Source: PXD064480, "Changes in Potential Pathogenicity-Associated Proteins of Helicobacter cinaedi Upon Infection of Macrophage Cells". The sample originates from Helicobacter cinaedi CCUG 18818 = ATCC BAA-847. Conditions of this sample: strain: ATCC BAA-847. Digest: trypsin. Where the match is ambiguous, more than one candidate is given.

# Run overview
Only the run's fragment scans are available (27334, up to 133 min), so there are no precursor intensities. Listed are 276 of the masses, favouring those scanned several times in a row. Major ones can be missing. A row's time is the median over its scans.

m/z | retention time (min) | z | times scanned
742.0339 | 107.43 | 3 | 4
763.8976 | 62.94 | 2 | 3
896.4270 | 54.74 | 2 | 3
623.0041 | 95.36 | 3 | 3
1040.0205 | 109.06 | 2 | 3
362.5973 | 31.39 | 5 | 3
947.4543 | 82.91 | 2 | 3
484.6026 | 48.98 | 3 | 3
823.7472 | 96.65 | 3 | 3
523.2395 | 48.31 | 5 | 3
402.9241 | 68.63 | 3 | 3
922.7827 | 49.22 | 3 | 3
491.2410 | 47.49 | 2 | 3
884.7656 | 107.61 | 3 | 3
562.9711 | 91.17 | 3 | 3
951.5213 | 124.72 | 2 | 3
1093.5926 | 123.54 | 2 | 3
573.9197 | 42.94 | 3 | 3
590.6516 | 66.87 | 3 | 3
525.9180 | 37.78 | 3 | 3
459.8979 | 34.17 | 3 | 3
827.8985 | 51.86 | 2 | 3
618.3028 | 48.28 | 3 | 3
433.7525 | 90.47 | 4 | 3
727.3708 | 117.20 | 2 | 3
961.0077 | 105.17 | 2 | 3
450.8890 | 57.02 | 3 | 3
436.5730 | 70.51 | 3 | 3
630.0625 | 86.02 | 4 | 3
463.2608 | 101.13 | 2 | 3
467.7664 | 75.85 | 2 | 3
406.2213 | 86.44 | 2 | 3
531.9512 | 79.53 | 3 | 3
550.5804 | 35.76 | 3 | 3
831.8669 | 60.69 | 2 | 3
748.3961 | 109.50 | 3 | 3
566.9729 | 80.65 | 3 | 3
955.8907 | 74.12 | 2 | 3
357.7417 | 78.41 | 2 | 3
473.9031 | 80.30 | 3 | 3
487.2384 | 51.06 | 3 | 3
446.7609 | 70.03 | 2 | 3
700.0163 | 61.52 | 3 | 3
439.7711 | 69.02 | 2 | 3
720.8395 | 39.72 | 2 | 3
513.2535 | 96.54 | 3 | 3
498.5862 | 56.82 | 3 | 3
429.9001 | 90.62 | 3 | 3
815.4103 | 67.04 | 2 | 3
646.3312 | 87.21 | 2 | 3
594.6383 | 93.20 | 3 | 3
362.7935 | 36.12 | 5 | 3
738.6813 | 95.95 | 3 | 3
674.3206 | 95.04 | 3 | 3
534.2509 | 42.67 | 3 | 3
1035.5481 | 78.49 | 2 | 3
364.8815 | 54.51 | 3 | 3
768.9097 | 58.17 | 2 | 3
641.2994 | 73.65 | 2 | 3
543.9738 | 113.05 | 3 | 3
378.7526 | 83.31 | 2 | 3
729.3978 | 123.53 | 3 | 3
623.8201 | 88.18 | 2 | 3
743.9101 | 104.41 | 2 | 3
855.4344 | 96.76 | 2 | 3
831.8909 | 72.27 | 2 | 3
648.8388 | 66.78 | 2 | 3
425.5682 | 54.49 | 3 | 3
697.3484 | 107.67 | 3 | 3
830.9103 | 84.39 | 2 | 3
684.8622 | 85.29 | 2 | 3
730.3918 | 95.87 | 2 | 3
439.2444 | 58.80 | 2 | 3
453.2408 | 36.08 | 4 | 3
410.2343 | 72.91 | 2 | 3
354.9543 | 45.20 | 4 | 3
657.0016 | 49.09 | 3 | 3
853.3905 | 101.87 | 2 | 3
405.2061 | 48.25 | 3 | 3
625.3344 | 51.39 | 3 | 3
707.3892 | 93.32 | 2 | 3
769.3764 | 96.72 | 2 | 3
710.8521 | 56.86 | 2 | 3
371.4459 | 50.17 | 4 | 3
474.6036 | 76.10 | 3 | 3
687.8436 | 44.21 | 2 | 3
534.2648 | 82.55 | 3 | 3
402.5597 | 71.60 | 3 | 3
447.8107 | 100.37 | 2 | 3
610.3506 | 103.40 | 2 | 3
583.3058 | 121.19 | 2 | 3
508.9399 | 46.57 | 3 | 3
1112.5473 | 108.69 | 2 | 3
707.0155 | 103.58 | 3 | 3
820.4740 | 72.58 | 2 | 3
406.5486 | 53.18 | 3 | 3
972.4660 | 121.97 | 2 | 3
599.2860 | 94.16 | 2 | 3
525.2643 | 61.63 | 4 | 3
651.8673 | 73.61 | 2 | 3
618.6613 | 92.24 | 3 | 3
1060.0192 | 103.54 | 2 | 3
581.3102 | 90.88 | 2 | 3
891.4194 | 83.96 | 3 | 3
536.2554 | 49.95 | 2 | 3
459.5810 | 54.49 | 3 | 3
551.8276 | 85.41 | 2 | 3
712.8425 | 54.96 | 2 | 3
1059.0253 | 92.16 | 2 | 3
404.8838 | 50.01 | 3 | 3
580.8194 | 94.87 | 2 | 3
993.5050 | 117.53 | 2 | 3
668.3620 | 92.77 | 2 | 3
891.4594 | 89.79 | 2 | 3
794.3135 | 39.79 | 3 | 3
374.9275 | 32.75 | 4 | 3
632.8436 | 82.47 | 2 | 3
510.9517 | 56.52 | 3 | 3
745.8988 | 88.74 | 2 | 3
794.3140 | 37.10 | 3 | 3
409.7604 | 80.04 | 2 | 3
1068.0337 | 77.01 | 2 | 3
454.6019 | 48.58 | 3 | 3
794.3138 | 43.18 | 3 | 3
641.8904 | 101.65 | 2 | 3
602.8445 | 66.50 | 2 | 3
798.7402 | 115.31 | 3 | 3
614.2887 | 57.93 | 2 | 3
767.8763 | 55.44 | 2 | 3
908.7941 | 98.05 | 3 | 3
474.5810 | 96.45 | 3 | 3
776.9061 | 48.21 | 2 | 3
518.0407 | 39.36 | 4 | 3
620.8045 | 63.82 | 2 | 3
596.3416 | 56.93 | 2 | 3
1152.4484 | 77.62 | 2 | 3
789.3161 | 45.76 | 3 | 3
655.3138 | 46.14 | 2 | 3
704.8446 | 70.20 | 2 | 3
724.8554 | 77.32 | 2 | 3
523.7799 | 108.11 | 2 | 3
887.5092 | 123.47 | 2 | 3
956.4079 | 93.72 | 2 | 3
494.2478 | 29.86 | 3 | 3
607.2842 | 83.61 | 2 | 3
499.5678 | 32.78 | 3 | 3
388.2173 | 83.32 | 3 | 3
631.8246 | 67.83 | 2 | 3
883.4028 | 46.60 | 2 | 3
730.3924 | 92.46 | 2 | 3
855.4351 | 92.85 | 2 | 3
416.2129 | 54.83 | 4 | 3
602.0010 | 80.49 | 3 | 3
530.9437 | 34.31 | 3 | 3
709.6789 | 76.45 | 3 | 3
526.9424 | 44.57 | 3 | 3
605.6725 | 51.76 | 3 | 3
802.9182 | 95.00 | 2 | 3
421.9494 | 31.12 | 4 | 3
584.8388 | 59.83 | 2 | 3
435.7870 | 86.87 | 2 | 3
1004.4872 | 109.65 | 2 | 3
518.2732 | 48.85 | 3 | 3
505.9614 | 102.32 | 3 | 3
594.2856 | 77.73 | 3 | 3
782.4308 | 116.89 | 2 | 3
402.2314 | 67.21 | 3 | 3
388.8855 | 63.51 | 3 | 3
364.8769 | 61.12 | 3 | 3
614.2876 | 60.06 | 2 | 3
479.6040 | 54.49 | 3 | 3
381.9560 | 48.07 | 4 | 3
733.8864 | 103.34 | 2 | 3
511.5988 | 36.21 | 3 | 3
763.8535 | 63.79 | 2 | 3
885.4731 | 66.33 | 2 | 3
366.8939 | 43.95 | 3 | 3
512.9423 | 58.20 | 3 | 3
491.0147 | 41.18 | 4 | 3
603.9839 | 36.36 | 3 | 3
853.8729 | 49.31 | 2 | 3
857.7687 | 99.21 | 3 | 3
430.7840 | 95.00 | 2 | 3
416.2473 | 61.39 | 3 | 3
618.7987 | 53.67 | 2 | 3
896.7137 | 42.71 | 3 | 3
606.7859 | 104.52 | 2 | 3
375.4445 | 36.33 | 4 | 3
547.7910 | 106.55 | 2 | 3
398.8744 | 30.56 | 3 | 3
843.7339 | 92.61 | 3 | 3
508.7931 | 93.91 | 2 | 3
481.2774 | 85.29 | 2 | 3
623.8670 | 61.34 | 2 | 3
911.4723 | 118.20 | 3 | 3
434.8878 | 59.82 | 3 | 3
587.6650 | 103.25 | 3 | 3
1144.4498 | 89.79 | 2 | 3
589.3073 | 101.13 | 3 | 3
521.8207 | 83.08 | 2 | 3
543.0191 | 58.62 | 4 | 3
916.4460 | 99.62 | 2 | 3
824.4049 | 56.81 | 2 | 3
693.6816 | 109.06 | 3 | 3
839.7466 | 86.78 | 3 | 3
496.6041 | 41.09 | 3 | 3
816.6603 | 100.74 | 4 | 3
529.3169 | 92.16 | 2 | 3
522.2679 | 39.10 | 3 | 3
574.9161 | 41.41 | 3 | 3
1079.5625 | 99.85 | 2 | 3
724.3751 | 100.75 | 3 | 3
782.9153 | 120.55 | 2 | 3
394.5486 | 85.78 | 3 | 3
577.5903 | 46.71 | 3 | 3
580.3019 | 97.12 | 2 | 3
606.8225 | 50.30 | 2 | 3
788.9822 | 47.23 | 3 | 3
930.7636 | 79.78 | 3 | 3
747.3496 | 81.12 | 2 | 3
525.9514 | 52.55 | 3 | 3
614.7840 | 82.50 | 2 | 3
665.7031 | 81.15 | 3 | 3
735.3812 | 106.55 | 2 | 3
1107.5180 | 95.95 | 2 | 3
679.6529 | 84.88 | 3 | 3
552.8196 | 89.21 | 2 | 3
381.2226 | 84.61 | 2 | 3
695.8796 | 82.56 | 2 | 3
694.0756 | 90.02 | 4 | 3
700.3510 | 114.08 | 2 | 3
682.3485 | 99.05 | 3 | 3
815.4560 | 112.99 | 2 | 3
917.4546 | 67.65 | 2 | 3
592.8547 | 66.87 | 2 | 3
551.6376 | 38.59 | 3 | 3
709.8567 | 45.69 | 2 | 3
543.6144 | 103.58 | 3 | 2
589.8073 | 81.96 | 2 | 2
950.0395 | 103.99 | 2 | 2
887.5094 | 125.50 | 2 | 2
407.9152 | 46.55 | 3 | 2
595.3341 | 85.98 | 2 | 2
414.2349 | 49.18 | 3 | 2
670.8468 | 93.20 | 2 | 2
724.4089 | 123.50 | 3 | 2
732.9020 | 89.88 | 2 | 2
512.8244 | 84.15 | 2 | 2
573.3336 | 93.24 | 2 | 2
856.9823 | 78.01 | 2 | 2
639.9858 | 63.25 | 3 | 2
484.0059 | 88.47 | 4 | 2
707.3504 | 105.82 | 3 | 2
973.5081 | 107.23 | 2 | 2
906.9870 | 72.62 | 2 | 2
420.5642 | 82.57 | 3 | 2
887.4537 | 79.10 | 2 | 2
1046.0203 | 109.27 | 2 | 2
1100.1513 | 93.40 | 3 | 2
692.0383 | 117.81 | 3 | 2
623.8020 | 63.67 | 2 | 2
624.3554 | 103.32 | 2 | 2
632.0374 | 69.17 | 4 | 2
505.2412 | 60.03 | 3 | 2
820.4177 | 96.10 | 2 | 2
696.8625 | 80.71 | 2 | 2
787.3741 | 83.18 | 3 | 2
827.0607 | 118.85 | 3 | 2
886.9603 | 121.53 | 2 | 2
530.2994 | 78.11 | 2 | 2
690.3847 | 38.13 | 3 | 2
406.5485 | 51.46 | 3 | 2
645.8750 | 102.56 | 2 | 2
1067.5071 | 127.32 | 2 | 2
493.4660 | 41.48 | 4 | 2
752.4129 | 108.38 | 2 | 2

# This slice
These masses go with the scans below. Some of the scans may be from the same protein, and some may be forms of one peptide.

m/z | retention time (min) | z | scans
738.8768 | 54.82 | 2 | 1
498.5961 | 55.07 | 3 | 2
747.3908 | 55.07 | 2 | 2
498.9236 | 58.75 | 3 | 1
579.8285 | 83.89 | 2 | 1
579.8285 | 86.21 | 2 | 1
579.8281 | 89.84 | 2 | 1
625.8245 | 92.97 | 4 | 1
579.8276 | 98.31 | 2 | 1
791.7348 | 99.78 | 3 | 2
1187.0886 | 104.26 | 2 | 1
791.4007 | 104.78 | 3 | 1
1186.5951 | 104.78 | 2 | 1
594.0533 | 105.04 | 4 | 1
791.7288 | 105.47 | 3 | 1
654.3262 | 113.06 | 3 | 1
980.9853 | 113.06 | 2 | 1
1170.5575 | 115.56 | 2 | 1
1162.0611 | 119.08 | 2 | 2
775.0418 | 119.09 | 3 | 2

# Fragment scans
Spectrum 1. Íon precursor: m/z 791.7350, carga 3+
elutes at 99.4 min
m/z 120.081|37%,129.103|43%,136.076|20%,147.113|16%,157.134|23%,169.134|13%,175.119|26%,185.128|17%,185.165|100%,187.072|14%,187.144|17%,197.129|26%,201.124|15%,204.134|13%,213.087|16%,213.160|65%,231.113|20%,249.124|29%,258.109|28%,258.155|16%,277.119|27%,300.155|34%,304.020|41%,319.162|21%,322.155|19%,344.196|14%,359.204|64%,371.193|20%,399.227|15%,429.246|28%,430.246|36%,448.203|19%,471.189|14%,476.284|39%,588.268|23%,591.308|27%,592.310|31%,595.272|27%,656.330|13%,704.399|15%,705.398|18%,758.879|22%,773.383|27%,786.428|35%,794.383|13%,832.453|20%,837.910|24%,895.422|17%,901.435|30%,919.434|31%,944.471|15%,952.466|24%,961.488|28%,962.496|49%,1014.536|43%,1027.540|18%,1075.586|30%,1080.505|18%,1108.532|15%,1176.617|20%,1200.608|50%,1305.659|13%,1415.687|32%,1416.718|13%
Peak annotations: y1 +R at 175.119, y3 +PS at 359.204, y4 +A at 430.246, y7 +NNK at 786.428, y8 +D at 901.435, y9 +L at 1014.536, y10 +W at 1200.608, y12 +SQ at 1415.687, y13(2+) +T at 758.879, y14(2+) +A at 794.383, y15(2+) +S at 837.910, y16(2+) +D at 895.422, y20(2+) at 1080.505, b2 +VL at 213.160, b4 +AD at 399.227, y11-17(2+) at 656.330, a2 at 185.165, internal ADA at 258.109, internal LAD at 300.155, internal LADA at 371.193
Peptide: VLADALDSATSQWLDNNKAPSR isolated at M+1, 0.99

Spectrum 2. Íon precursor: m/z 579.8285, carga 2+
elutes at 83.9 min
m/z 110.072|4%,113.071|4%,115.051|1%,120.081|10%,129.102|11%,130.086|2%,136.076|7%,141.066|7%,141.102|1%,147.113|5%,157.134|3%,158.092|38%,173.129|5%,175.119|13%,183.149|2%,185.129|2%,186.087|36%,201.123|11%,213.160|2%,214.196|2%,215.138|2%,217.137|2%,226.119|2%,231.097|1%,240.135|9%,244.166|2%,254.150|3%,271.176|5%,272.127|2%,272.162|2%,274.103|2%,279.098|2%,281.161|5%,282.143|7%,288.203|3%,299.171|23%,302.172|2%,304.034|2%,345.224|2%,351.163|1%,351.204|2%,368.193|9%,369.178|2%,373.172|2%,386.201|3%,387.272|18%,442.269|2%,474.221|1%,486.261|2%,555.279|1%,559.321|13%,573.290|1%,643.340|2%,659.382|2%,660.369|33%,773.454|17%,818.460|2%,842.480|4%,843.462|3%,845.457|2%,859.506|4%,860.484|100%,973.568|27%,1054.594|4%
Peak annotations: y1 +R at 175.119, y2 +L at 288.203, y3 +V at 387.272, y5 +GN(deam) at 559.321, y6 +T at 660.369, y7 +I at 773.454, y8 +S at 860.484, y9 +I at 973.568, b2 +NA at 186.087, b3 +I at 299.171, b4 +S at 386.201, y6-17 at 643.340, y8-18 at 842.480, y8-17 at 843.462, b3-18 at 281.161, b3-17 at 282.143, b4-18 at 368.193, b4-17 at 369.178, a2 at 158.092, a3 at 271.176, internal AI-28 at 157.134, internal IS-28 at 173.129, internal AI at 185.129, internal IS at 201.123, internal VL at 213.160, internal IT at 215.138, internal AIS-18 at 254.150, internal GN(deam)V at 272.127, internal AIS at 272.162, internal TGN(deam) at 274.103, internal SIT at 302.172, internal TGN(deam)V at 373.172
Peptide: NAISITGN(deam)VLR, 0.98

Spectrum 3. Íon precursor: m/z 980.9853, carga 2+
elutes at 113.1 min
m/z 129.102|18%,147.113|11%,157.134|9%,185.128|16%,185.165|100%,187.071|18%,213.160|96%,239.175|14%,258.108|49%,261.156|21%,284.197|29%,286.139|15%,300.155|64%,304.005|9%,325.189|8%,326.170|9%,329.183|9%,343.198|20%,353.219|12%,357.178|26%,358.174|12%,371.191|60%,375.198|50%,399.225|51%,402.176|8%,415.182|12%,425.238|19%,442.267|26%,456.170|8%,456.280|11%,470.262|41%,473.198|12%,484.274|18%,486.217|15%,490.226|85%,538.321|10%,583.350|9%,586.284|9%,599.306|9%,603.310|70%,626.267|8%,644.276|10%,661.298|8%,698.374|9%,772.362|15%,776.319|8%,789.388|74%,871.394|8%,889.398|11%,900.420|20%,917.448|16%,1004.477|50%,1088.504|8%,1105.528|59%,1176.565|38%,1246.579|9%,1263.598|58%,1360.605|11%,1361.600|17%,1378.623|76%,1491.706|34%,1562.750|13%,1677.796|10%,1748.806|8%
Peak annotations: y1 +K at 147.113, y2 +N at 261.156, y3 +N at 375.198, y4 +D at 490.226, y5 +L at 603.310, y6 +W at 789.388, y7 +Q at 917.448, y8 +S at 1004.477, y9 +T at 1105.528, y10 +A at 1176.565, y11 +S at 1263.598, y12 +D at 1378.623, y13 +L at 1491.706, y14 +A at 1562.750, y16 +AD at 1748.806, b2 +VL at 213.160, b3 +A at 284.197, b4 +D at 399.225, b5 +A at 470.262, b6 +L at 583.350, b7 +D at 698.374, y1-18 at 129.102, y3-17 at 358.174, y4-17 at 473.198, y5-17 at 586.284, y6-17 at 772.362, y7-17 at 900.420, y9-17 at 1088.504, y11-17 at 1246.579, y12-18 at 1360.605, y12-17 at 1361.600, a2 at 185.165, a5 at 442.267, internal LA-28 at 157.134, internal LA at 185.128, internal AD at 187.071, internal ADA at 258.108, internal LAD at 300.155, internal LADA at 371.191, internal SQW at 402.176, internal DALD at 415.182
Peptide: VLADALDSATSQWLDNNK, 0.99

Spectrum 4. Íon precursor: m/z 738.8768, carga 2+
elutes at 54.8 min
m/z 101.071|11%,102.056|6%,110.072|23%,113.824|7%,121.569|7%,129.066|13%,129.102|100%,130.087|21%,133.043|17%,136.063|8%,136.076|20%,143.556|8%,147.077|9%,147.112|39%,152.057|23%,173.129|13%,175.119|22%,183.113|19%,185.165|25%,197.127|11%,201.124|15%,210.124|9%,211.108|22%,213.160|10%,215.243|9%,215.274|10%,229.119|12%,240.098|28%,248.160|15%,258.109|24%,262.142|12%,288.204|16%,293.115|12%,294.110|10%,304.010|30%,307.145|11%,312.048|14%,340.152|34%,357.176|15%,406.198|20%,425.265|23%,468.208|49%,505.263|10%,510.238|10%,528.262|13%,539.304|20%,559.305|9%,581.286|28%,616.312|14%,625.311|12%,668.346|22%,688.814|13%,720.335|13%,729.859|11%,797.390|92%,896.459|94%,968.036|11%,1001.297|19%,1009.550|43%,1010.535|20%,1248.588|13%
Peak annotations: y1 +R at 175.119, y2 +L at 288.204, y3 +H at 425.265, y4 +N at 539.304, y5 +E at 668.346, y6 +E at 797.390, y7 +V at 896.459, y8 +L at 1009.550, b2 +(pyro)-QV at 211.108, b3 +E at 340.152, b4 +Q at 468.208, b5 +L at 581.286, y10-17(2+) at 625.311, a2 at 183.113, internal LV-28 at 185.165, internal VE-28 at 201.124, internal LV at 213.160, internal VE at 229.119, internal EQ-18 at 240.098, internal EQ at 258.109, internal VEQ at 357.176, imm. Q at 101.071, imm. E at 102.056, imm. H at 110.072
Peptide: (pyro)-QVEQLVEENHLR, 0.99

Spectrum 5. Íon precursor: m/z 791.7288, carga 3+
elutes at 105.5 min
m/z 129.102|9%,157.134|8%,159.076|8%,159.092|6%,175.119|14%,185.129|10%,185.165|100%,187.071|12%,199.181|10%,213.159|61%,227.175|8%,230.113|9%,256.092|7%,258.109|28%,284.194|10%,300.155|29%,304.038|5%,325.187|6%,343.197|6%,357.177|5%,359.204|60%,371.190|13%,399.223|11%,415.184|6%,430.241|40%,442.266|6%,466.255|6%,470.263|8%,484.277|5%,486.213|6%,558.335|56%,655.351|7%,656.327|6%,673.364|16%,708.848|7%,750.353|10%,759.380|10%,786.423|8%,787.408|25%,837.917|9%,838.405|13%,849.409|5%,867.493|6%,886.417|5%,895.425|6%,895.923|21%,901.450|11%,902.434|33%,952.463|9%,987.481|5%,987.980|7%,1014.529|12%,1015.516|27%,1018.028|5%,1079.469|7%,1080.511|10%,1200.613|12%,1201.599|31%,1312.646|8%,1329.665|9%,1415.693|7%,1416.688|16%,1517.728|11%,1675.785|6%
Compared with scan 3, this peptide measures about 412.21 Da heavier. Shared peaks include scan 3's b2, b3, b4 and b5. Moved by the same mass: scan 3's y2 to 673.364 (y6 here), y3 to 787.408 (y7 here), y4 to 902.434 (y8 here), y5 to 1015.516 (y9 here), y6 to 1201.599 (y10 here).
Peak annotations: y1 +R at 175.119, y3 +PS at 359.204, y4 +A at 430.241, y5 +K at 558.335, y6 +N(deam) at 673.364, y7 +N at 787.408, y8 +D at 902.434, y9 +L at 1015.516, y10 +W at 1201.599, y11 +Q at 1329.665, y12 +S at 1416.688, y12(2+) at 708.848, y13 +T at 1517.728, y13(2+) at 759.380, y15(2+) +SA at 838.405, y16(2+) +D at 895.923, y17(2+) +L at 952.463, y18(2+) +A at 987.980, b2 +VL at 213.159, b3 +A at 284.194, b4 +D at 399.223, b5 +A at 470.263, y6-18 at 655.351, a2 at 185.165, a5 at 442.266, internal LA-28 at 157.134, internal SA at 159.076, internal LA at 185.129, internal AD at 187.071, internal ADA at 258.109, internal LAD at 300.155, internal LADA at 371.190, internal DALD at 415.184, imm. W at 159.092
Peptide: VLADALDSATSQWLDNN(deam)KAPSR, 0.95

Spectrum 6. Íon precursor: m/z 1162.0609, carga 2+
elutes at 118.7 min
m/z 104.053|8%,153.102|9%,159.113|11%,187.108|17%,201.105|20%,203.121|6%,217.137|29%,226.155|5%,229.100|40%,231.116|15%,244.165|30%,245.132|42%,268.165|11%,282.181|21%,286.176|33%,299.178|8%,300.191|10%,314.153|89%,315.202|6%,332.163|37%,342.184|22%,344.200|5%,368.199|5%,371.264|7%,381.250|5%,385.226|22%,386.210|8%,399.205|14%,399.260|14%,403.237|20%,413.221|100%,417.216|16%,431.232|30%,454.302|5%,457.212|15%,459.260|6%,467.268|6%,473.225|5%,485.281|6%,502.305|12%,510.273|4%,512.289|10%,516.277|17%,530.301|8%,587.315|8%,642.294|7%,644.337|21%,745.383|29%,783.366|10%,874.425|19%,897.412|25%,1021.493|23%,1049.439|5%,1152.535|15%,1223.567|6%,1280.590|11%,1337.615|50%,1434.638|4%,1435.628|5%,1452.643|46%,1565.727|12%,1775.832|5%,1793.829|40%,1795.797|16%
Peak annotations: y2 +PK at 244.165, y3 +A at 315.202, y5 +GS at 459.260, y6 +G at 516.277, y7 +A at 587.315, y8 +G at 644.337, y9 +T at 745.383, y10 +E at 874.425, y11 +F at 1021.493, y12 +M at 1152.535, y13 +A at 1223.567, y14 +G at 1280.590, y15 +G at 1337.615, y16 +N(deam) at 1452.643, y17 +L at 1565.727, y17(2+) at 783.366, y19 +PM at 1793.829, y19(2+) at 897.412, b2 +ML at 245.132, b3 +S at 332.163, b4 +V at 431.232, b5 +V at 530.301, y2-18 at 226.155, y16-18 at 1434.638, b3-18 at 314.153, b4-18 at 413.221, b5-18 at 512.289, a2 at 217.137, a4 at 403.237, a5 at 502.305, internal SV-28 at 159.113, internal SV at 187.108, internal PM-28 at 201.105, internal PM at 229.100, internal SVV-18 at 268.165, internal LSV-18 at 282.181, internal SVV at 286.176, internal LSV at 300.191, internal PML at 342.184, internal LSVV at 399.260, internal PMLN(deam) at 457.212, imm. M at 104.053
Peptide: MLSVVPMLN(deam)GGAMFETGAGGSAPK, 0.99

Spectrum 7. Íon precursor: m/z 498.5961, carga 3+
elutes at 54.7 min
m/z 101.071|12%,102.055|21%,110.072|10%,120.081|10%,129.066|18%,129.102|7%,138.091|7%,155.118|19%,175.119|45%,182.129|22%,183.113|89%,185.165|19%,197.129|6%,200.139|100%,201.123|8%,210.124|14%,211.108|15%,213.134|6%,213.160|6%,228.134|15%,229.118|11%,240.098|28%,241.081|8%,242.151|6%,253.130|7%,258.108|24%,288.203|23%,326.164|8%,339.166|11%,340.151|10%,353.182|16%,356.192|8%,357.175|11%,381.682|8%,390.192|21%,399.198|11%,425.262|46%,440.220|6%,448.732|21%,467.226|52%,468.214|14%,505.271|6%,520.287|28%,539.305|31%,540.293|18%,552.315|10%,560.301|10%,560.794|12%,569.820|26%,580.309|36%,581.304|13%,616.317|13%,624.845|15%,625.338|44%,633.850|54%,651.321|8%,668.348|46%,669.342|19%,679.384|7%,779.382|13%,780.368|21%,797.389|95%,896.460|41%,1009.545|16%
Relative to scan 4, the neutral mass is about 17.03 Da heavier. Recurring here: scan 4's y1, y2, y3, y4, y5, y6, y7 and y8. Moved by the same mass: scan 4's b2 to 228.134, b3 to 357.175.
Peak annotations: y1 +R at 175.119, y2 +L at 288.203, y3 +H at 425.262, y3(2+) at 213.134, y4 +N at 539.305, y5 +E at 668.348, y6 +E at 797.389, y6(2+) at 399.198, y7 +V at 896.460, y7(2+) at 448.732, y8 +L at 1009.545, y8(2+) at 505.271, b2 +QV at 228.134, b3 +E at 357.175, y5-17 at 651.321, y5-17(2+) at 326.164, y6-18 at 779.382, y6-17 at 780.368, y6-18(2+) at 390.192, y7-17(2+) at 440.220, y9-18(2+) at 560.301, y9-17(2+) at 560.794, b2-18 at 210.124, b2-17 at 211.108, b3-18 at 339.166, b3-17 at 340.151, b4-18 at 467.226, b5-18 at 580.309, b6-18 at 679.384, a1 at 101.071, a2 at 200.139, internal LV-28 at 185.165, internal VE-28 at 201.123, internal LV at 213.160, internal VE at 229.118, internal EQ-18 at 240.098, internal QL at 242.151, internal EQ at 258.108, imm. E at 102.055, imm. H at 110.072
Peptide: QVEQLVEENHLR, 0.99

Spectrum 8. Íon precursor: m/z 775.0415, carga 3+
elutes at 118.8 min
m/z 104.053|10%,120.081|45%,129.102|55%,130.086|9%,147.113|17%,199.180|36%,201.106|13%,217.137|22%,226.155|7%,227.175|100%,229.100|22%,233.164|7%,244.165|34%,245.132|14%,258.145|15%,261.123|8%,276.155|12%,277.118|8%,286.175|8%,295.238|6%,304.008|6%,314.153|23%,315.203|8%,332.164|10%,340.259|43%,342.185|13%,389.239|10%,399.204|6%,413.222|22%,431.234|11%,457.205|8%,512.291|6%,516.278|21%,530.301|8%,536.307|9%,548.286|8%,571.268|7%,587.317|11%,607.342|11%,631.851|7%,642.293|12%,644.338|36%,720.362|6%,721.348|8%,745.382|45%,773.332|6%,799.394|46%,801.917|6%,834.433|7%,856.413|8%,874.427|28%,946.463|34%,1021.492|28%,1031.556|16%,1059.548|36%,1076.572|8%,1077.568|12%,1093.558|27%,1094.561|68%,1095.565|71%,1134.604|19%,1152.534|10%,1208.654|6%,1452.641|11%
The same neutral mass as scan 6, in a different charge state and at about the same time. Recurring here: that scan's y6, y7, y8, y9, y10, y11, y12 and y16.
Peak annotations: y1 +K at 147.113, y2 +P at 244.165, y3 +A at 315.203, y6 +GGS at 516.278, y7 +A at 587.317, y8 +G at 644.338, y9 +T at 745.382, y10 +E at 874.427, y11 +F at 1021.492, y12 +M at 1152.534, y16 at 1452.641, b2 +ML at 245.132, b3 +S at 332.164, b4 +V at 431.234, b5 +V at 530.301, y1-18 at 129.102, y1-17 at 130.086, y2-18 at 226.155, y10-18 at 856.413, b3-18 at 314.153, b4-18 at 413.222, b5-18 at 512.291, a2 at 217.137, internal SVV at 286.175, internal PML at 342.185, imm. M at 104.053, imm. F at 120.081
Peptide: MLSVVPMLN(deam)GGAMFETGAGGSAPK, 0.95

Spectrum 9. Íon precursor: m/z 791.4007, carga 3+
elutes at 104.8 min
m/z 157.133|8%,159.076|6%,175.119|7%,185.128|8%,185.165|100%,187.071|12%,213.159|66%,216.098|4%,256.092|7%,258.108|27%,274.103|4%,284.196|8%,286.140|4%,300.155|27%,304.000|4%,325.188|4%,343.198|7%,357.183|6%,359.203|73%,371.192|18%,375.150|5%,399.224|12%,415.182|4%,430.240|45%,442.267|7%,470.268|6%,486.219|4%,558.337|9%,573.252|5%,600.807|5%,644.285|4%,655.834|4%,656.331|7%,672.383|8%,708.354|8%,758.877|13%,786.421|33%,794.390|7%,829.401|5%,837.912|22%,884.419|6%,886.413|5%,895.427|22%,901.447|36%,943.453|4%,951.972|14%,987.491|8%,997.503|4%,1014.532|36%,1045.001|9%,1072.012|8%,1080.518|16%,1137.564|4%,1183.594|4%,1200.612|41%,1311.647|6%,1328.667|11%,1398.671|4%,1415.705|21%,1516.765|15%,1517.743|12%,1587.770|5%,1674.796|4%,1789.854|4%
Relative to scan 5, this peptide measures about 0.98 Da lighter. Recurring here: that scan's b2, b3, b4, y1, y3, y4 and y5. Moved by the same mass: scan 5's y6 to 672.383, y7 to 786.421, y8 to 901.447, y9 to 1014.532, y10 to 1200.612.
Peak annotations: y1 +R at 175.119, y3 +PS at 359.203, y4 +A at 430.240, y5 +K at 558.337, y6 +N at 672.383, y7 +N at 786.421, y8 +D at 901.447, y9 +L at 1014.532, y10 +W at 1200.612, y10(2+) at 600.807, y11 +Q at 1328.667, y12 +S at 1415.705, y12(2+) at 708.354, y13 +T at 1516.765, y13(2+) at 758.877, y14 +A at 1587.770, y14(2+) at 794.390, y15 +S at 1674.796, y15(2+) at 837.912, y16 +D at 1789.854, y16(2+) at 895.427, y17(2+) +L at 951.972, y18(2+) +A at 987.491, y19(2+) +D at 1045.001, y20(2+) +A at 1080.518, b2 +VL at 213.159, b3 +A at 284.196, b4 +D at 399.224, y8-17 at 884.419, y9-17 at 997.503, y10-17 at 1183.594, y11-17 at 1311.647, y11-18(2+) at 655.834, y11-17(2+) at 656.331, y12-17 at 1398.671, y15-17(2+) at 829.401, y16-18(2+) at 886.413, y17-17(2+) at 943.453, y20-17(2+) at 1072.012, a2 at 185.165, internal LA-28 at 157.133, internal SA at 159.076, internal LA at 185.128, internal AD at 187.071, internal SQ at 216.098, internal DSA-18 at 256.092, internal ADA at 258.108, internal DSA at 274.103, internal LAD at 300.155, internal LADA at 371.192, internal DSAT at 375.150, internal DALD at 415.182
Peptide: VLADALDSATSQWLDNNKAPSR, 0.99

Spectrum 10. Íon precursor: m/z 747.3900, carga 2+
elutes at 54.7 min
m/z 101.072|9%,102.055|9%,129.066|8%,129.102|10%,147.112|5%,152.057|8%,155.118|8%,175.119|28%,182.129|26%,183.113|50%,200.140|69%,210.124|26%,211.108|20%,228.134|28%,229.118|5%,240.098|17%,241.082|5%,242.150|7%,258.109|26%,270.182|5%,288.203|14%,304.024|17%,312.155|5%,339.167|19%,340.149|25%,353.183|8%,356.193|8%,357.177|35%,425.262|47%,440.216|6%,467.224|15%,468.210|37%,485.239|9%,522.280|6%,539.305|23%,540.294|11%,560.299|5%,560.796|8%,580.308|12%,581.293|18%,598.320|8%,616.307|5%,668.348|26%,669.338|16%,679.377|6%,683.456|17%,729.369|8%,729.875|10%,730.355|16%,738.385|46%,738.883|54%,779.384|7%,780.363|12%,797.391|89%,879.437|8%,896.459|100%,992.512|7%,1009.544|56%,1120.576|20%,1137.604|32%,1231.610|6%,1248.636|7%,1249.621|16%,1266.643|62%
Same neutral mass as scan 7, in a different charge state and at about the same time. Recurring here: that scan's y1, y2, y3, y4, y5, y6, y7 and y8.
Peak annotations: y1 +R at 175.119, y2 +L at 288.203, y3 +H at 425.262, y4 +N at 539.305, y5 +E at 668.348, y6 +E at 797.391, y7 +V at 896.459, y8 +L at 1009.544, y9 +Q at 1137.604, y10 +E at 1266.643, b2 +QV at 228.134, b3 +E at 357.177, b4 +Q at 485.239, b5 +L at 598.320, y4-17 at 522.280, y6-18 at 779.384, y6-17 at 780.363, y7-17 at 879.437, y7-17(2+) at 440.216, y8-17 at 992.512, y9-17 at 1120.576, y9-18(2+) at 560.299, y9-17(2+) at 560.796, y10-18 at 1248.636, y10-17 at 1249.621, b2-18 at 210.124, b2-17 at 211.108, b3-18 at 339.167, b3-17 at 340.149, b4-18 at 467.224, b4-17 at 468.210, b5-18 at 580.308, b5-17 at 581.293, b6-18 at 679.377, a1 at 101.072, a2 at 200.140, prec-18(2+) at 738.385, prec-17(2+) at 738.883, internal VE at 229.118, internal EQ-18 at 240.098, internal QL at 242.150, internal EQ at 258.109, imm. E at 102.055
Peptide: QVEQLVEENHLR, 0.99

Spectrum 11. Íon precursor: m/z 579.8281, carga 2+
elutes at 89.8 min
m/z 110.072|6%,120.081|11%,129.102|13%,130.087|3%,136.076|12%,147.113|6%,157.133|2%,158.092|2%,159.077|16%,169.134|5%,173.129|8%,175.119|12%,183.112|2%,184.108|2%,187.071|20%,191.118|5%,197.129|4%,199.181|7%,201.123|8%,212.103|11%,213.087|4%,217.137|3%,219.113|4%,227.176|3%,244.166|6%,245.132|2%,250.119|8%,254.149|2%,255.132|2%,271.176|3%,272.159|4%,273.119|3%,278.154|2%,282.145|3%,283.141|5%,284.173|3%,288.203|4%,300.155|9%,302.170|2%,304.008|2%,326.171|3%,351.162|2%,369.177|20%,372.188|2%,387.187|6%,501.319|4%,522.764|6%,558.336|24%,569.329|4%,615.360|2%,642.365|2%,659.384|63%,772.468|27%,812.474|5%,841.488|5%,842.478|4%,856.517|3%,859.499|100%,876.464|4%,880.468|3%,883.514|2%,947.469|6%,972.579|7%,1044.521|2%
Peak annotations: y1 +R at 175.119, y2 +L at 288.203, y4 +NV at 501.319, y5 +G at 558.336, y6 +T at 659.384, y7 +I at 772.468, y8 +S at 859.499, y9 +I at 972.579, b2 +N(deam)A at 187.071, b3 +I at 300.155, b4 +S at 387.187, y1-17 at 158.092, y2-17 at 271.176, y8-18 at 841.488, y8-17 at 842.478, b3-18 at 282.145, b4-18 at 369.177, a2 at 159.077, a3 at 272.159, internal IS-28 at 173.129, internal IS-18 at 183.112, internal IS at 201.123, internal TGN at 273.119, internal SIT at 302.170, internal TGNV at 372.188
Peptide: N(deam)AISITGNVLR, 0.98

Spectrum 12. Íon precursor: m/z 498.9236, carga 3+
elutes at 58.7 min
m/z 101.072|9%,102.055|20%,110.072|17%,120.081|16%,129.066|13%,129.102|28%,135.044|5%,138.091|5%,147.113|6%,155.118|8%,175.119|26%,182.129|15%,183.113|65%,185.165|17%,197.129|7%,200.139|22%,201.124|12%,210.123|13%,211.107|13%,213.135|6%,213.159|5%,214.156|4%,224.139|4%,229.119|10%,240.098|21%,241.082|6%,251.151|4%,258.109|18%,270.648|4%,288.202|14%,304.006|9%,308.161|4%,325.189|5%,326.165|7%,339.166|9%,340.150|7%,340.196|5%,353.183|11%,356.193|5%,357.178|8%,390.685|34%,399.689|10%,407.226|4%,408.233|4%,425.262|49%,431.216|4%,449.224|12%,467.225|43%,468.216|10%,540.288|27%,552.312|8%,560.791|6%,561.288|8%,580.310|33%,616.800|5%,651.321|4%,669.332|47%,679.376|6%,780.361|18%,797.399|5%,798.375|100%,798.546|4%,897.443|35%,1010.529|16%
Compared with scan 7, the neutral mass is about 0.98 Da heavier. Shared peaks include scan 7's b3, y1, y2, y3 and y3(2+). Shifted by that mass, divided by the ion's charge: scan 7's y4 to 540.288, y5 to 669.332, y6 to 798.375, y6(2+) to 399.689, y7 to 897.443.
Peak annotations: y1 +R at 175.119, y2 +L at 288.202, y3 +H at 425.262, y3(2+) at 213.135, y4 +N(deam) at 540.288, y4(2+) at 270.648, y5 +E at 669.332, y6 +E at 798.375, y6(2+) at 399.689, y7 +V at 897.443, y7(2+) at 449.224, y8 +L at 1010.529, b3 +QVE at 357.178, y3-17 at 408.233, y5-18 at 651.321, y5-18(2+) at 326.165, y6-18 at 780.361, y6-18(2+) at 390.685, y9-18(2+) at 560.791, y9-17(2+) at 561.288, b2-18 at 210.123, b2-17 at 211.107, b3-18 at 339.166, b3-17 at 340.150, b4-18 at 467.225, b5-18 at 580.310, b6-18 at 679.376, a1 at 101.072, a2 at 200.139, internal LV-28 at 185.165, internal VE-28 at 201.124, internal LV at 213.159, internal VE at 229.119, internal EQ-18 at 240.098, internal HL at 251.151, internal EQ at 258.109, imm. E at 102.055, imm. H at 110.072
Peptide: QVEQLVEEN(deam)HLR, 0.98

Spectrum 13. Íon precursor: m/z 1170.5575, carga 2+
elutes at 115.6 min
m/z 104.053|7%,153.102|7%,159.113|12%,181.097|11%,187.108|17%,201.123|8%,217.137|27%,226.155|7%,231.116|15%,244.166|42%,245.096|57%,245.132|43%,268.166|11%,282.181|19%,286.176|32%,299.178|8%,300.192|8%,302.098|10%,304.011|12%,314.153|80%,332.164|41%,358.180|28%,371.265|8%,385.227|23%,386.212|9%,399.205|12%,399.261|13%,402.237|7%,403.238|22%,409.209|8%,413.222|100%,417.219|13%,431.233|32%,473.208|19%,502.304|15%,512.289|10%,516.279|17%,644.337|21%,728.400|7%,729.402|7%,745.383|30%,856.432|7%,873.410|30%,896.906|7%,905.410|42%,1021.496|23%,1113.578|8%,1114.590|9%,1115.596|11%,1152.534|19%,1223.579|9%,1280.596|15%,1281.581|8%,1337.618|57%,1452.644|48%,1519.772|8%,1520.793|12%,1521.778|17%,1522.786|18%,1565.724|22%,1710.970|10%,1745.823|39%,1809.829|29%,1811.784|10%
Peak annotations: y2 +PK at 244.166, y4 +SA at 402.237, y6 +GG at 516.279, y8 +GA at 644.337, y9 +T at 745.383, y11 +FE at 1021.496, y12 +M at 1152.534, y13 +A at 1223.579, y14 +G at 1280.596, y15 +G at 1337.618, y16 +N(deam) at 1452.644, y17 +L at 1565.724, y19 +PM(ox) at 1809.829, y19(2+) at 905.410, b2 +ML at 245.132, b3 +S at 332.164, b4 +V at 431.233, y2-18 at 226.155, y19-64 at 1745.823, y19-64(2+) at 873.410, y19-17(2+) at 896.906, b3-18 at 314.153, b4-18 at 413.222, b5-18 at 512.289, a2 at 217.137, a4 at 403.238, internal SV-28 at 159.113, internal SV at 187.108, internal LS at 201.123, internal PM(ox) at 245.096, internal SVV-18 at 268.166, internal LSV-18 at 282.181, internal SVV at 286.176, internal LSV at 300.192, internal PM(ox)L at 358.180, internal LSVV at 399.261, internal PM(ox)LN(deam) at 473.208, imm. M at 104.053
Peptide: MLSVVPM(ox)LN(deam)GGAMFETGAGGSAPK isolated at M+1, 0.90

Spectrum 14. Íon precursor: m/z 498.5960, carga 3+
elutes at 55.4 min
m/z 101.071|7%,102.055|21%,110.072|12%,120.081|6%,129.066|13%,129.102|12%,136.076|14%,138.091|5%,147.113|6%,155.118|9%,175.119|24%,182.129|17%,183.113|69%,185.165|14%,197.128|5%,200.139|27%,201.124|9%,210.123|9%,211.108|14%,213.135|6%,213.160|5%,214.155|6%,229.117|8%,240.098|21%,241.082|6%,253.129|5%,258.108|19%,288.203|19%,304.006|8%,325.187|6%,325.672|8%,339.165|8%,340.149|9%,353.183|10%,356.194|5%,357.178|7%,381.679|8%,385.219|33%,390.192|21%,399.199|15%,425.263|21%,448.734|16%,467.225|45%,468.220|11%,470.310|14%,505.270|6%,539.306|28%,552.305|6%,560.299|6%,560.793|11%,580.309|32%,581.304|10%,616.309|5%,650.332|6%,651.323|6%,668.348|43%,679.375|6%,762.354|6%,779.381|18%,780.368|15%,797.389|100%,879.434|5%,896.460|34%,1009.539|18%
The same precursor as scan 7. The peaks in common include scan 7's y4, y5, y6, y6(2+), y7, y7(2+), y8 and y8(2+).
Peak annotations: y1 +R at 175.119, y2 +L at 288.203, y3 +H at 425.263, y3(2+) at 213.135, y4 +N at 539.306, y5 +E at 668.348, y6 +E at 797.389, y6(2+) at 399.199, y7 +V at 896.460, y7(2+) at 448.734, y8 +L at 1009.539, y8(2+) at 505.270, b3 +QVE at 357.178, y5-18 at 650.332, y5-17 at 651.323, y5-18(2+) at 325.672, y6-18 at 779.381, y6-17 at 780.368, y6-18(2+) at 390.192, y7-17 at 879.434, y9-18(2+) at 560.299, y9-17(2+) at 560.793, b2-18 at 210.123, b2-17 at 211.108, b3-18 at 339.165, b3-17 at 340.149, b4-18 at 467.225, b5-18 at 580.309, b6-18 at 679.375, a1 at 101.071, a2 at 200.139, internal LV-28 at 185.165, internal VE-28 at 201.124, internal LV at 213.160, internal VE at 229.117, internal EQ-18 at 240.098, internal EQ at 258.108, imm. E at 102.055, imm. H at 110.072
Peptide: QVEQLVEENHLR, 0.98

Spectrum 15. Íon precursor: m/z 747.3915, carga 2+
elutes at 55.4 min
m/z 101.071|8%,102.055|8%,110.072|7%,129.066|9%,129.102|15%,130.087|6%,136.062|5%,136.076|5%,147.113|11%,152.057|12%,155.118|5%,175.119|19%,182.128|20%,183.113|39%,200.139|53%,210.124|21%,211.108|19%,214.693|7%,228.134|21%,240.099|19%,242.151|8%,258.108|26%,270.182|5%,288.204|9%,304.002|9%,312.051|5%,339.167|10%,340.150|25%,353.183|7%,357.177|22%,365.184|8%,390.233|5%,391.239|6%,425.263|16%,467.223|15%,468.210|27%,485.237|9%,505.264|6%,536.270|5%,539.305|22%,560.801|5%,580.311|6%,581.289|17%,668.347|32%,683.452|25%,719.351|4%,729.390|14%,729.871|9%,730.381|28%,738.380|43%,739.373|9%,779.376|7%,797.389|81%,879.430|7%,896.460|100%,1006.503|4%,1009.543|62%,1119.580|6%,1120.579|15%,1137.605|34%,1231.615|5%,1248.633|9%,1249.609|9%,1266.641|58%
Same neutral mass as scan 7, in a different charge state. Shared peaks include scan 7's y1, y2, y3, y4, y5, y6, y7 and y8.
Peak annotations: y1 +R at 175.119, y2 +L at 288.204, y3 +H at 425.263, y4 +N at 539.305, y5 +E at 668.347, y6 +E at 797.389, y7 +V at 896.460, y8 +L at 1009.543, y9 +Q at 1137.605, y10 +E at 1266.641, b2 +QV at 228.134, b3 +E at 357.177, b4 +Q at 485.237, y6-18 at 779.376, y7-17 at 879.430, y9-18 at 1119.580, y9-17 at 1120.579, y10-18 at 1248.633, y10-17 at 1249.609, b2-18 at 210.124, b2-17 at 211.108, b3-18 at 339.167, b3-17 at 340.150, b4-18 at 467.223, b4-17 at 468.210, b5-18 at 580.311, b5-17 at 581.289, a1 at 101.071, a2 at 200.139, prec-18(2+) at 738.380, internal EQ-18 at 240.099, internal QL at 242.151, internal EQ at 258.108, imm. E at 102.055, imm. H at 110.072
Peptide: QVEQLVEENHLR, 0.99

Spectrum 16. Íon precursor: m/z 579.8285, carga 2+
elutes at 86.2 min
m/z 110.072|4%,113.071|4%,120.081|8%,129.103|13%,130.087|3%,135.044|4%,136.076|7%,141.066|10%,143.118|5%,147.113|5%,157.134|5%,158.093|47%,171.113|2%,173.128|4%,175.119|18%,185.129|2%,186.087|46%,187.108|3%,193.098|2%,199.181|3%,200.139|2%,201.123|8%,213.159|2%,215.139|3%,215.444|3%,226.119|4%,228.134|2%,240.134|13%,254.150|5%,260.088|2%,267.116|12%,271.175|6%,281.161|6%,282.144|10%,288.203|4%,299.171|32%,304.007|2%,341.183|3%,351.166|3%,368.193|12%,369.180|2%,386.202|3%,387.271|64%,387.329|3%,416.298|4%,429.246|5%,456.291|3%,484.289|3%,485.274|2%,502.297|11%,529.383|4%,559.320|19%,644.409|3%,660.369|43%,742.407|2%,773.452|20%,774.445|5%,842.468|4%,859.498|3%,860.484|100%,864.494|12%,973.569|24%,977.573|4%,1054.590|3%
The same precursor as scan 2, but 2 min later. The peaks in common include scan 2's y1, y2, y3, y5, y6, y7, y8 and y9.
Peak annotations: y1 +R at 175.119, y2 +L at 288.203, y3 +V at 387.271, y4 +N(deam) at 502.297, y5 +G at 559.320, y6 +T at 660.369, y7 +I at 773.452, y8 +S at 860.484, y9 +I at 973.569, b2 +NA at 186.087, b3 +I at 299.171, b4 +S at 386.202, y4-18 at 484.289, y4-17 at 485.274, y8-18 at 842.468, b3-18 at 281.161, b3-17 at 282.144, b4-18 at 368.193, b4-17 at 369.180, a2 at 158.093, a3 at 271.175, internal AI-28 at 157.134, internal IS-28 at 173.128, internal AI at 185.129, internal IS at 201.123, internal VL at 213.159, internal IT at 215.139
Peptide: NAISITGN(deam)VLR, 0.99

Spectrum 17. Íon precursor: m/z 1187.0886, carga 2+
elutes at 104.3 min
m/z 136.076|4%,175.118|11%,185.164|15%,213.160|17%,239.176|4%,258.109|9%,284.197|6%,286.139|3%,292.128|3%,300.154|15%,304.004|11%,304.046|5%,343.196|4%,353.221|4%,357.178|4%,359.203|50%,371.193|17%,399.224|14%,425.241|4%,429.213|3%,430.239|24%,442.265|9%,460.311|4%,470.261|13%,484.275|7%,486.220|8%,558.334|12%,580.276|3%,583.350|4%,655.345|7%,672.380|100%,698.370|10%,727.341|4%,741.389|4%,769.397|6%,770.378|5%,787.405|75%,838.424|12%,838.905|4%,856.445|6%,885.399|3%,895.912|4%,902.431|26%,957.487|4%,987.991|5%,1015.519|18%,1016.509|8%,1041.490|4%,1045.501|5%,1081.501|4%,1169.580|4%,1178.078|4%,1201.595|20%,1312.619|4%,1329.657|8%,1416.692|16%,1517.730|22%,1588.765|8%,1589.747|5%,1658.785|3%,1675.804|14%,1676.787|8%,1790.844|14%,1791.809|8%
The same neutral mass as scan 5, in a different charge state. A modification may sit on another residue here, which would move the fragments between the two sites. Shared peaks include that scan's y8, y9, y10, y11, y12, y13, y16(2+) and y18(2+).
Peak annotations: y1 +R at 175.118, y3 +PS at 359.203, y4 +A at 430.239, y5 +K at 558.334, y6 +N at 672.380, y7 +N(deam) at 787.405, y8 +D at 902.431, y9 +L at 1015.519, y10 +W at 1201.595, y11 +Q at 1329.657, y12 +S at 1416.692, y13 +T at 1517.730, y14 +A at 1588.765, y15 +S at 1675.804, y16 +D at 1790.844, y16(2+) at 895.912, y18(2+) +AL at 987.991, y19(2+) +D at 1045.501, b2 +VL at 213.160, b3 +A at 284.197, b4 +D at 399.224, b5 +A at 470.261, b6 +L at 583.350, b7 +D at 698.370, b9 +SA at 856.445, b10 +T at 957.487, y6-17 at 655.345, y7-18 at 769.397, y7-17 at 770.378, y8-17 at 885.399, y11-17 at 1312.619, y15-17 at 1658.785, b9-18 at 838.424, a2 at 185.164, a5 at 442.265, prec-18(2+) at 1178.078, internal ADA at 258.109, internal LAD at 300.154, internal LADA at 371.193
Peptide: VLADALDSATSQWLDN(deam)NKAPSR, 0.95 or VLADALDSATSQWLDNN(deam)KAPSR, 0.05
Positional isomers that this scan does not fully resolve.

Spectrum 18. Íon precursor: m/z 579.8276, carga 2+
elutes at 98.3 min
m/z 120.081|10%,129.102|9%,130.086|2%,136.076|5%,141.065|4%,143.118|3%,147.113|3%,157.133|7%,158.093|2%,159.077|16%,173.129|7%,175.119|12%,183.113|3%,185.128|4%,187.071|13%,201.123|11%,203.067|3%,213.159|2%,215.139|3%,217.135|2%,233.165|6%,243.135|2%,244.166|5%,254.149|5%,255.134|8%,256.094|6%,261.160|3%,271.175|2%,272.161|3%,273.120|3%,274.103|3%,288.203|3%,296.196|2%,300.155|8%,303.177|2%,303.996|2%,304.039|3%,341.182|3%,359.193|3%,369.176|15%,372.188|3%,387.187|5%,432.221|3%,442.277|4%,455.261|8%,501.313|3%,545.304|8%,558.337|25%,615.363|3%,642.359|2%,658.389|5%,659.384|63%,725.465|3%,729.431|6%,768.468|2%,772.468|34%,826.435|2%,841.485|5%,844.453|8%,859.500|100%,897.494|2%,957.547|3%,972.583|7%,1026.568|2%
Same precursor as scan 11, but 8 min later. Recurring here: scan 11's y1, y2, y4, y5, y6, y7, y8 and y9.
Peak annotations: y1 +R at 175.119, y2 +L at 288.203, y4 +NV at 501.313, y5 +G at 558.337, y6 +T at 659.384, y7 +I at 772.468, y8 +S at 859.500, y9 +I at 972.583, b2 +N(deam)A at 187.071, b3 +I at 300.155, b4 +S at 387.187, y1-17 at 158.093, y2-17 at 271.175, y6-17 at 642.359, y8-18 at 841.485, b4-18 at 369.176, a2 at 159.077, a3 at 272.161, a4 at 359.193, internal AI-28 at 157.133, internal IS-28 at 173.129, internal IS-18 at 183.113, internal AI at 185.128, internal IS at 201.123, internal VL at 213.159, internal IT at 215.139, internal TGN at 273.120, internal TGNV at 372.188
Peptide: N(deam)AISITGNVLR, 0.98

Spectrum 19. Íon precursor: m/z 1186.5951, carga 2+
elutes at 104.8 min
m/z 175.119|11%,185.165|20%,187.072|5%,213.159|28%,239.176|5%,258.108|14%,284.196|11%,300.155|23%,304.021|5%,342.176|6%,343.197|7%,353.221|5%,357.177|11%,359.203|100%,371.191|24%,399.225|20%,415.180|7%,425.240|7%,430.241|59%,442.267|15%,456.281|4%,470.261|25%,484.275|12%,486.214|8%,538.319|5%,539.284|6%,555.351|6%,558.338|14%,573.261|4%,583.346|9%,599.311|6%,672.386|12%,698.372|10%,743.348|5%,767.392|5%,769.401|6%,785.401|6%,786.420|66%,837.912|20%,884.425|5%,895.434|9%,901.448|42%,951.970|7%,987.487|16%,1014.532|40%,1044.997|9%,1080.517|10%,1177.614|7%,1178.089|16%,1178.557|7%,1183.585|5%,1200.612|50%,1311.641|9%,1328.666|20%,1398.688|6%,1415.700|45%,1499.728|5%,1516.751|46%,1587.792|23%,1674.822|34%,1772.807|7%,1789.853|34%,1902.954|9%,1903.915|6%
Same neutral mass as scan 9, at another charge and at about the same time. Shared peaks include scan 9's y15, y15(2+), y16, y16(2+), y17(2+), y18(2+), y19(2+) and y20(2+).
Peak annotations: y1 +R at 175.119, y3 +PS at 359.203, y4 +A at 430.241, y5 +K at 558.338, y7 +NN at 786.420, y8 +D at 901.448, y9 +L at 1014.532, y10 +W at 1200.612, y11 +Q at 1328.666, y12 +S at 1415.700, y13 +T at 1516.751, y14 +A at 1587.792, y15 +S at 1674.822, y15(2+) at 837.912, y16 +D at 1789.853, y16(2+) at 895.434, y17(2+) +L at 951.970, y18(2+) +A at 987.487, y19(2+) +D at 1044.997, y20(2+) +A at 1080.517, b2 +VL at 213.159, b3 +A at 284.196, b4 +D at 399.225, b5 +A at 470.261, b6 +L at 583.346, b7 +D at 698.372, b8 +S at 785.401, y3-17 at 342.176, y7-17 at 769.401, y8-17 at 884.425, y10-17 at 1183.585, y11-17 at 1311.641, y12-17 at 1398.688, y13-17 at 1499.728, y16-17 at 1772.807, b8-18 at 767.392, a2 at 185.165, a5 at 442.267, a6 at 555.351, prec-17(2+) at 1178.089, internal AD at 187.072, internal ADA at 258.108, internal LAD at 300.155, internal LADA at 371.191, internal DALD at 415.180
Peptide: VLADALDSATSQWLDNNKAPSR, 0.99

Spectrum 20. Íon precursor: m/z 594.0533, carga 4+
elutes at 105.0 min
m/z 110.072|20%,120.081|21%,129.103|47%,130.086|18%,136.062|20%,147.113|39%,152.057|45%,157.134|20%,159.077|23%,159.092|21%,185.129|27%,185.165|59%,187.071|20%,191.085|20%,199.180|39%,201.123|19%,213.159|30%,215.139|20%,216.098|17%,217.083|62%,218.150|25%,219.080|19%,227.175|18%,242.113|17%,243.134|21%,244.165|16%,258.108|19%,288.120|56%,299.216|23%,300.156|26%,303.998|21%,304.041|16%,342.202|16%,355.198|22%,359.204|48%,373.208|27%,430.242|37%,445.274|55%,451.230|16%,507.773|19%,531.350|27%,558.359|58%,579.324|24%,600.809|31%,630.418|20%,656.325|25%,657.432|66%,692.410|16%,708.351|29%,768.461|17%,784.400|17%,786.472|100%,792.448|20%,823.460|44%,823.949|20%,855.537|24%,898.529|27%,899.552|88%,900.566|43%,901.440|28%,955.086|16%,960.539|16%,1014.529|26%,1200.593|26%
Peak annotations: y3 +PSR at 359.204, y4 +A at 430.242, y8 at 901.440, y8(2+) at 451.230, y9 +L at 1014.529, y9(2+) at 507.773, y10 +W at 1200.593, y10(2+) at 600.809, y12(2+) +SQ at 708.351, b2 +VL at 213.159, y11-17(2+) at 656.325, a2 at 185.165, internal ADA at 258.108, internal LAD at 300.156, imm. W at 159.092
Peptide: VLADALDSATSQWLDNNKAPSR isolated at M+1, 0.90

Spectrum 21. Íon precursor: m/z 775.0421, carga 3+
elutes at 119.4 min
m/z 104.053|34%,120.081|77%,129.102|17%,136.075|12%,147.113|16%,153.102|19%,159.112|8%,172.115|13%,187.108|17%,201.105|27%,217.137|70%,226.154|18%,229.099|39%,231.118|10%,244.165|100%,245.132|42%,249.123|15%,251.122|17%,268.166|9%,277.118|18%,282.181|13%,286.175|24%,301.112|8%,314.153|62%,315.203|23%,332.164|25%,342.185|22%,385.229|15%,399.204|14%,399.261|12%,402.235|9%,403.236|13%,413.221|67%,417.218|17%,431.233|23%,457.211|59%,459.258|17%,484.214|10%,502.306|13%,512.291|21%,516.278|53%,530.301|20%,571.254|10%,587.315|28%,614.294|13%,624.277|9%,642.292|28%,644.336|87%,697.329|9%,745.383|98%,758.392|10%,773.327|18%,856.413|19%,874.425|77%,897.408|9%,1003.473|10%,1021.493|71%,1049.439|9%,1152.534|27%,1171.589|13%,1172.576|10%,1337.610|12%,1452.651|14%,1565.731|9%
Same precursor as scan 8. The peaks in common include that scan's y6, y7, y8, y9, y10, y11, y12 and y16.
Peak annotations: y1 +K at 147.113, y2 +P at 244.165, y3 +A at 315.203, y4 +S at 402.235, y5 +G at 459.258, y6 +G at 516.278, y7 +A at 587.315, y8 +G at 644.336, y9 +T at 745.383, y10 +E at 874.425, y11 +F at 1021.493, y12 +M at 1152.534, y15 +GGA at 1337.610, y16 +N(deam) at 1452.651, y17 +L at 1565.731, y19(2+) +PM at 897.408, b2 +ML at 245.132, b3 +S at 332.164, b4 +V at 431.233, b5 +V at 530.301, b7 +PM at 758.392, b12 at 1171.589, y1-18 at 129.102, y2-18 at 226.154, y10-18 at 856.413, b3-18 at 314.153, b4-18 at 413.221, b5-18 at 512.291, a2 at 217.137, a4 at 403.236, a5 at 502.306, internal SV-28 at 159.112, internal SV at 187.108, internal PM-28 at 201.105, internal PM at 229.099, internal FE-28 at 249.123, internal SVV-18 at 268.166, internal FE at 277.118, internal SVV at 286.175, internal N(deam)GGA at 301.112, internal PML at 342.185, internal LSVV at 399.261, internal PMLN(deam) at 457.211, internal PMLN(deam)GG at 571.254, imm. M at 104.053, imm. F at 120.081
Peptide: MLSVVPMLN(deam)GGAMFETGAGGSAPK, 0.98

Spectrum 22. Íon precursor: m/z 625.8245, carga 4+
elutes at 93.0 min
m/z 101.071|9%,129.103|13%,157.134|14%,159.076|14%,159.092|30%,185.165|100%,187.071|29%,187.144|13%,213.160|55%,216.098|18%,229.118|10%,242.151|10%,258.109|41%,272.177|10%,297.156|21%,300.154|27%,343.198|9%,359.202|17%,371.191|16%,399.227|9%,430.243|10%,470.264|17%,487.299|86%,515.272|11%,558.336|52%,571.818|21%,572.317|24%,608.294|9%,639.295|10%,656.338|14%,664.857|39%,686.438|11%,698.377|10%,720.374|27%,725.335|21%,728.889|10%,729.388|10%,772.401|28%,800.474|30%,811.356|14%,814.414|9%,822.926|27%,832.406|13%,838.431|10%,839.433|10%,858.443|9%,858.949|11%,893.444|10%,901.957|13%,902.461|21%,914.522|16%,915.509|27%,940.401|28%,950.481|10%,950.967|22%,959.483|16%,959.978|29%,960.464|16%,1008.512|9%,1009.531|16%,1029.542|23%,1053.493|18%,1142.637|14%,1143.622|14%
Against scan 9, the neutral mass is about 128.09 Da heavier. Shared peaks include that scan's b2 and b4. Shifted by that mass: that scan's y3 to 487.299 (y4 here), y4 to 558.336 (y5 here), y5 to 686.438 (y6 here), y6 to 800.474 (y7 here), y7 to 914.522 (y8 here).
Peak annotations: y4 at 487.299, y5 +A at 558.336, y6 +K at 686.438, y7 +N at 800.474, y8 +N at 914.522, y9 +D at 1029.542, y9(2+) at 515.272, y10 +L at 1142.637, y10(2+) at 571.818, y11(2+) +W at 664.857, y12(2+) +Q at 728.889, y13(2+) +S at 772.401, y14(2+) +T at 822.926, y15(2+) +A at 858.443, y16(2+) +S at 901.957, y17(2+) +D at 959.483, b2 +VL at 213.160, b4 +AD at 399.227, b5 +A at 470.264, b7 +LD at 698.377, y1-18 at 129.103, y11-17(2+) at 656.338, y12-17(2+) at 720.374, y14-17(2+) at 814.414, y16-17(2+) at 893.444, y17-18(2+) at 950.481, y17-17(2+) at 950.967, b9-18 at 838.431, a2 at 185.165, internal SA at 159.076, internal AD at 187.071, internal SQ at 216.098, internal LD at 229.118, internal ADA at 258.109, internal LAD at 300.154, internal LADA at 371.191, imm. Q at 101.071, imm. W at 159.092, y10(2+) isotope at 572.317, y12(2+) isotope at 729.388, b9-18 isotope at 839.433, y15(2+) isotope at 858.949, y16(2+) isotope at 902.461, y17(2+) isotope at 959.978
Peptide: VLADALDSATSQWLDNNKAPSRK, 0.99

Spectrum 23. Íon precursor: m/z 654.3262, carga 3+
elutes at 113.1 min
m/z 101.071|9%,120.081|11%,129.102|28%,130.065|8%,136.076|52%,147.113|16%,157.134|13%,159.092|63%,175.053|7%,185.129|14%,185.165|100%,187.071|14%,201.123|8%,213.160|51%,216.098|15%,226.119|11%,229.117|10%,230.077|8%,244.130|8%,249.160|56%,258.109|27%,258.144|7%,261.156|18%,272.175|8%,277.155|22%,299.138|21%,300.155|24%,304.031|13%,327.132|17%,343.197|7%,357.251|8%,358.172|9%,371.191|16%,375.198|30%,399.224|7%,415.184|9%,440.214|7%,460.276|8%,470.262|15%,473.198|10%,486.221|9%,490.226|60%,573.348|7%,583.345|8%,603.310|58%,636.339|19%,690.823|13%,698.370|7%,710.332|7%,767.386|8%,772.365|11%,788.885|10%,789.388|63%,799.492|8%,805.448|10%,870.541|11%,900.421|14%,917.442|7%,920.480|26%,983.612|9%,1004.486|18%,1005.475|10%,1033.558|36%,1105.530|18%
Same neutral mass as scan 3, at another charge and at about the same time. Recurring here: that scan's y2, y3, y4, y5, y6, y7, y8 and y9.
Peak annotations: y1 +K at 147.113, y2 +N at 261.156, y3 +N at 375.198, y4 +D at 490.226, y5 +L at 603.310, y6 +W at 789.388, y7 +Q at 917.442, y8 +S at 1004.486, y9 +T at 1105.530, b2 +VL at 213.160, b4 +AD at 399.224, b5 +A at 470.262, b6 +L at 583.345, b7 +D at 698.370, y1-18 at 129.102, y2-17 at 244.130, y3-17 at 358.172, y4-17 at 473.198, y6-17 at 772.365, y7-17 at 900.421, b8-18 at 767.386, a2 at 185.165, internal LA-28 at 157.134, internal LA at 185.129, internal AD at 187.071, internal LD-28 at 201.123, internal SQ at 216.098, internal LD at 229.117, internal DN at 230.077, internal ADA at 258.109, internal LAD at 300.155, internal LADA at 371.191, internal DALD at 415.184, imm. Q at 101.071, imm. W at 159.092
Peptide: VLADALDSATSQWLDNNK, 0.99

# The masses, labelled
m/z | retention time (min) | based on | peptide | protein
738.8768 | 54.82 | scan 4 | (pyro)-QVEQLVEENHLR | Isocitrate dehydrogenase [NADP] (A0AAI8MQD2)
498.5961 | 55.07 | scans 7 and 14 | QVEQLVEENHLR | Isocitrate dehydrogenase [NADP] (A0AAI8MQD2)
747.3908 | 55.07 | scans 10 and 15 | QVEQLVEENHLR | Isocitrate dehydrogenase [NADP] (A0AAI8MQD2)
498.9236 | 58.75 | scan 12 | QVEQLVEEN(deam)HLR | Isocitrate dehydrogenase [NADP] (A0AAI8MQD2)
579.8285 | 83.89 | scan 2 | NAISITGN(deam)VLR | Isocitrate dehydrogenase [NADP] (A0AAI8MQD2)
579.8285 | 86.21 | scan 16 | NAISITGN(deam)VLR | Isocitrate dehydrogenase [NADP] (A0AAI8MQD2)
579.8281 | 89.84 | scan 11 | N(deam)AISITGNVLR | Isocitrate dehydrogenase [NADP] (A0AAI8MQD2)
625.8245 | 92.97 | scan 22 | VLADALDSATSQWLDNNKAPSRK | Isocitrate dehydrogenase [NADP] (A0AAI8MQD2)
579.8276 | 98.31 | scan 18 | N(deam)AISITGNVLR | Isocitrate dehydrogenase [NADP] (A0AAI8MQD2)
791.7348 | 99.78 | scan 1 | VLADALDSATSQWLDNNKAPSR isolated at M+1 | Isocitrate dehydrogenase [NADP] (A0AAI8MQD2)
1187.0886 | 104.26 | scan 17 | VLADALDSATSQWLDN(deam)NKAPSR (site uncertain) | Isocitrate dehydrogenase [NADP] (A0AAI8MQD2)
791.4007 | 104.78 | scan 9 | VLADALDSATSQWLDNNKAPSR | Isocitrate dehydrogenase [NADP] (A0AAI8MQD2)
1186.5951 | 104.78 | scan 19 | VLADALDSATSQWLDNNKAPSR | Isocitrate dehydrogenase [NADP] (A0AAI8MQD2)
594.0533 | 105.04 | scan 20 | VLADALDSATSQWLDNNKAPSR isolated at M+1 | Isocitrate dehydrogenase [NADP] (A0AAI8MQD2)
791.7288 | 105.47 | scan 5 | VLADALDSATSQWLDNN(deam)KAPSR | Isocitrate dehydrogenase [NADP] (A0AAI8MQD2)
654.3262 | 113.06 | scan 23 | VLADALDSATSQWLDNNK | Isocitrate dehydrogenase [NADP] (A0AAI8MQD2)
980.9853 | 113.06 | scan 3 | VLADALDSATSQWLDNNK | Isocitrate dehydrogenase [NADP] (A0AAI8MQD2)
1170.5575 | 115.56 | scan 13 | MLSVVPM(ox)LN(deam)GGAMFETGAGGSAPK isolated at M+1 | Isocitrate dehydrogenase [NADP] (A0AAI8MQD2)
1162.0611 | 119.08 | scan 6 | MLSVVPMLN(deam)GGAMFETGAGGSAPK | Isocitrate dehydrogenase [NADP] (A0AAI8MQD2)
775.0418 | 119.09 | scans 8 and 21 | MLSVVPMLN(deam)GGAMFETGAGGSAPK | Isocitrate dehydrogenase [NADP] (A0AAI8MQD2)

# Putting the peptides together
- Scans 1, 2, 3, 4, 5, 6, 7, 8, 9, 10, 11, 12, 13, 14, 15, 16, 17, 18, 19, 20, 21, 22 and 23: 6 peptides of Isocitrate dehydrogenase [NADP] (HCBAA847_2314, A0AAI8MQD2). These scans cover residues 528-538, 556-591 and 619-641 of its 734 residues.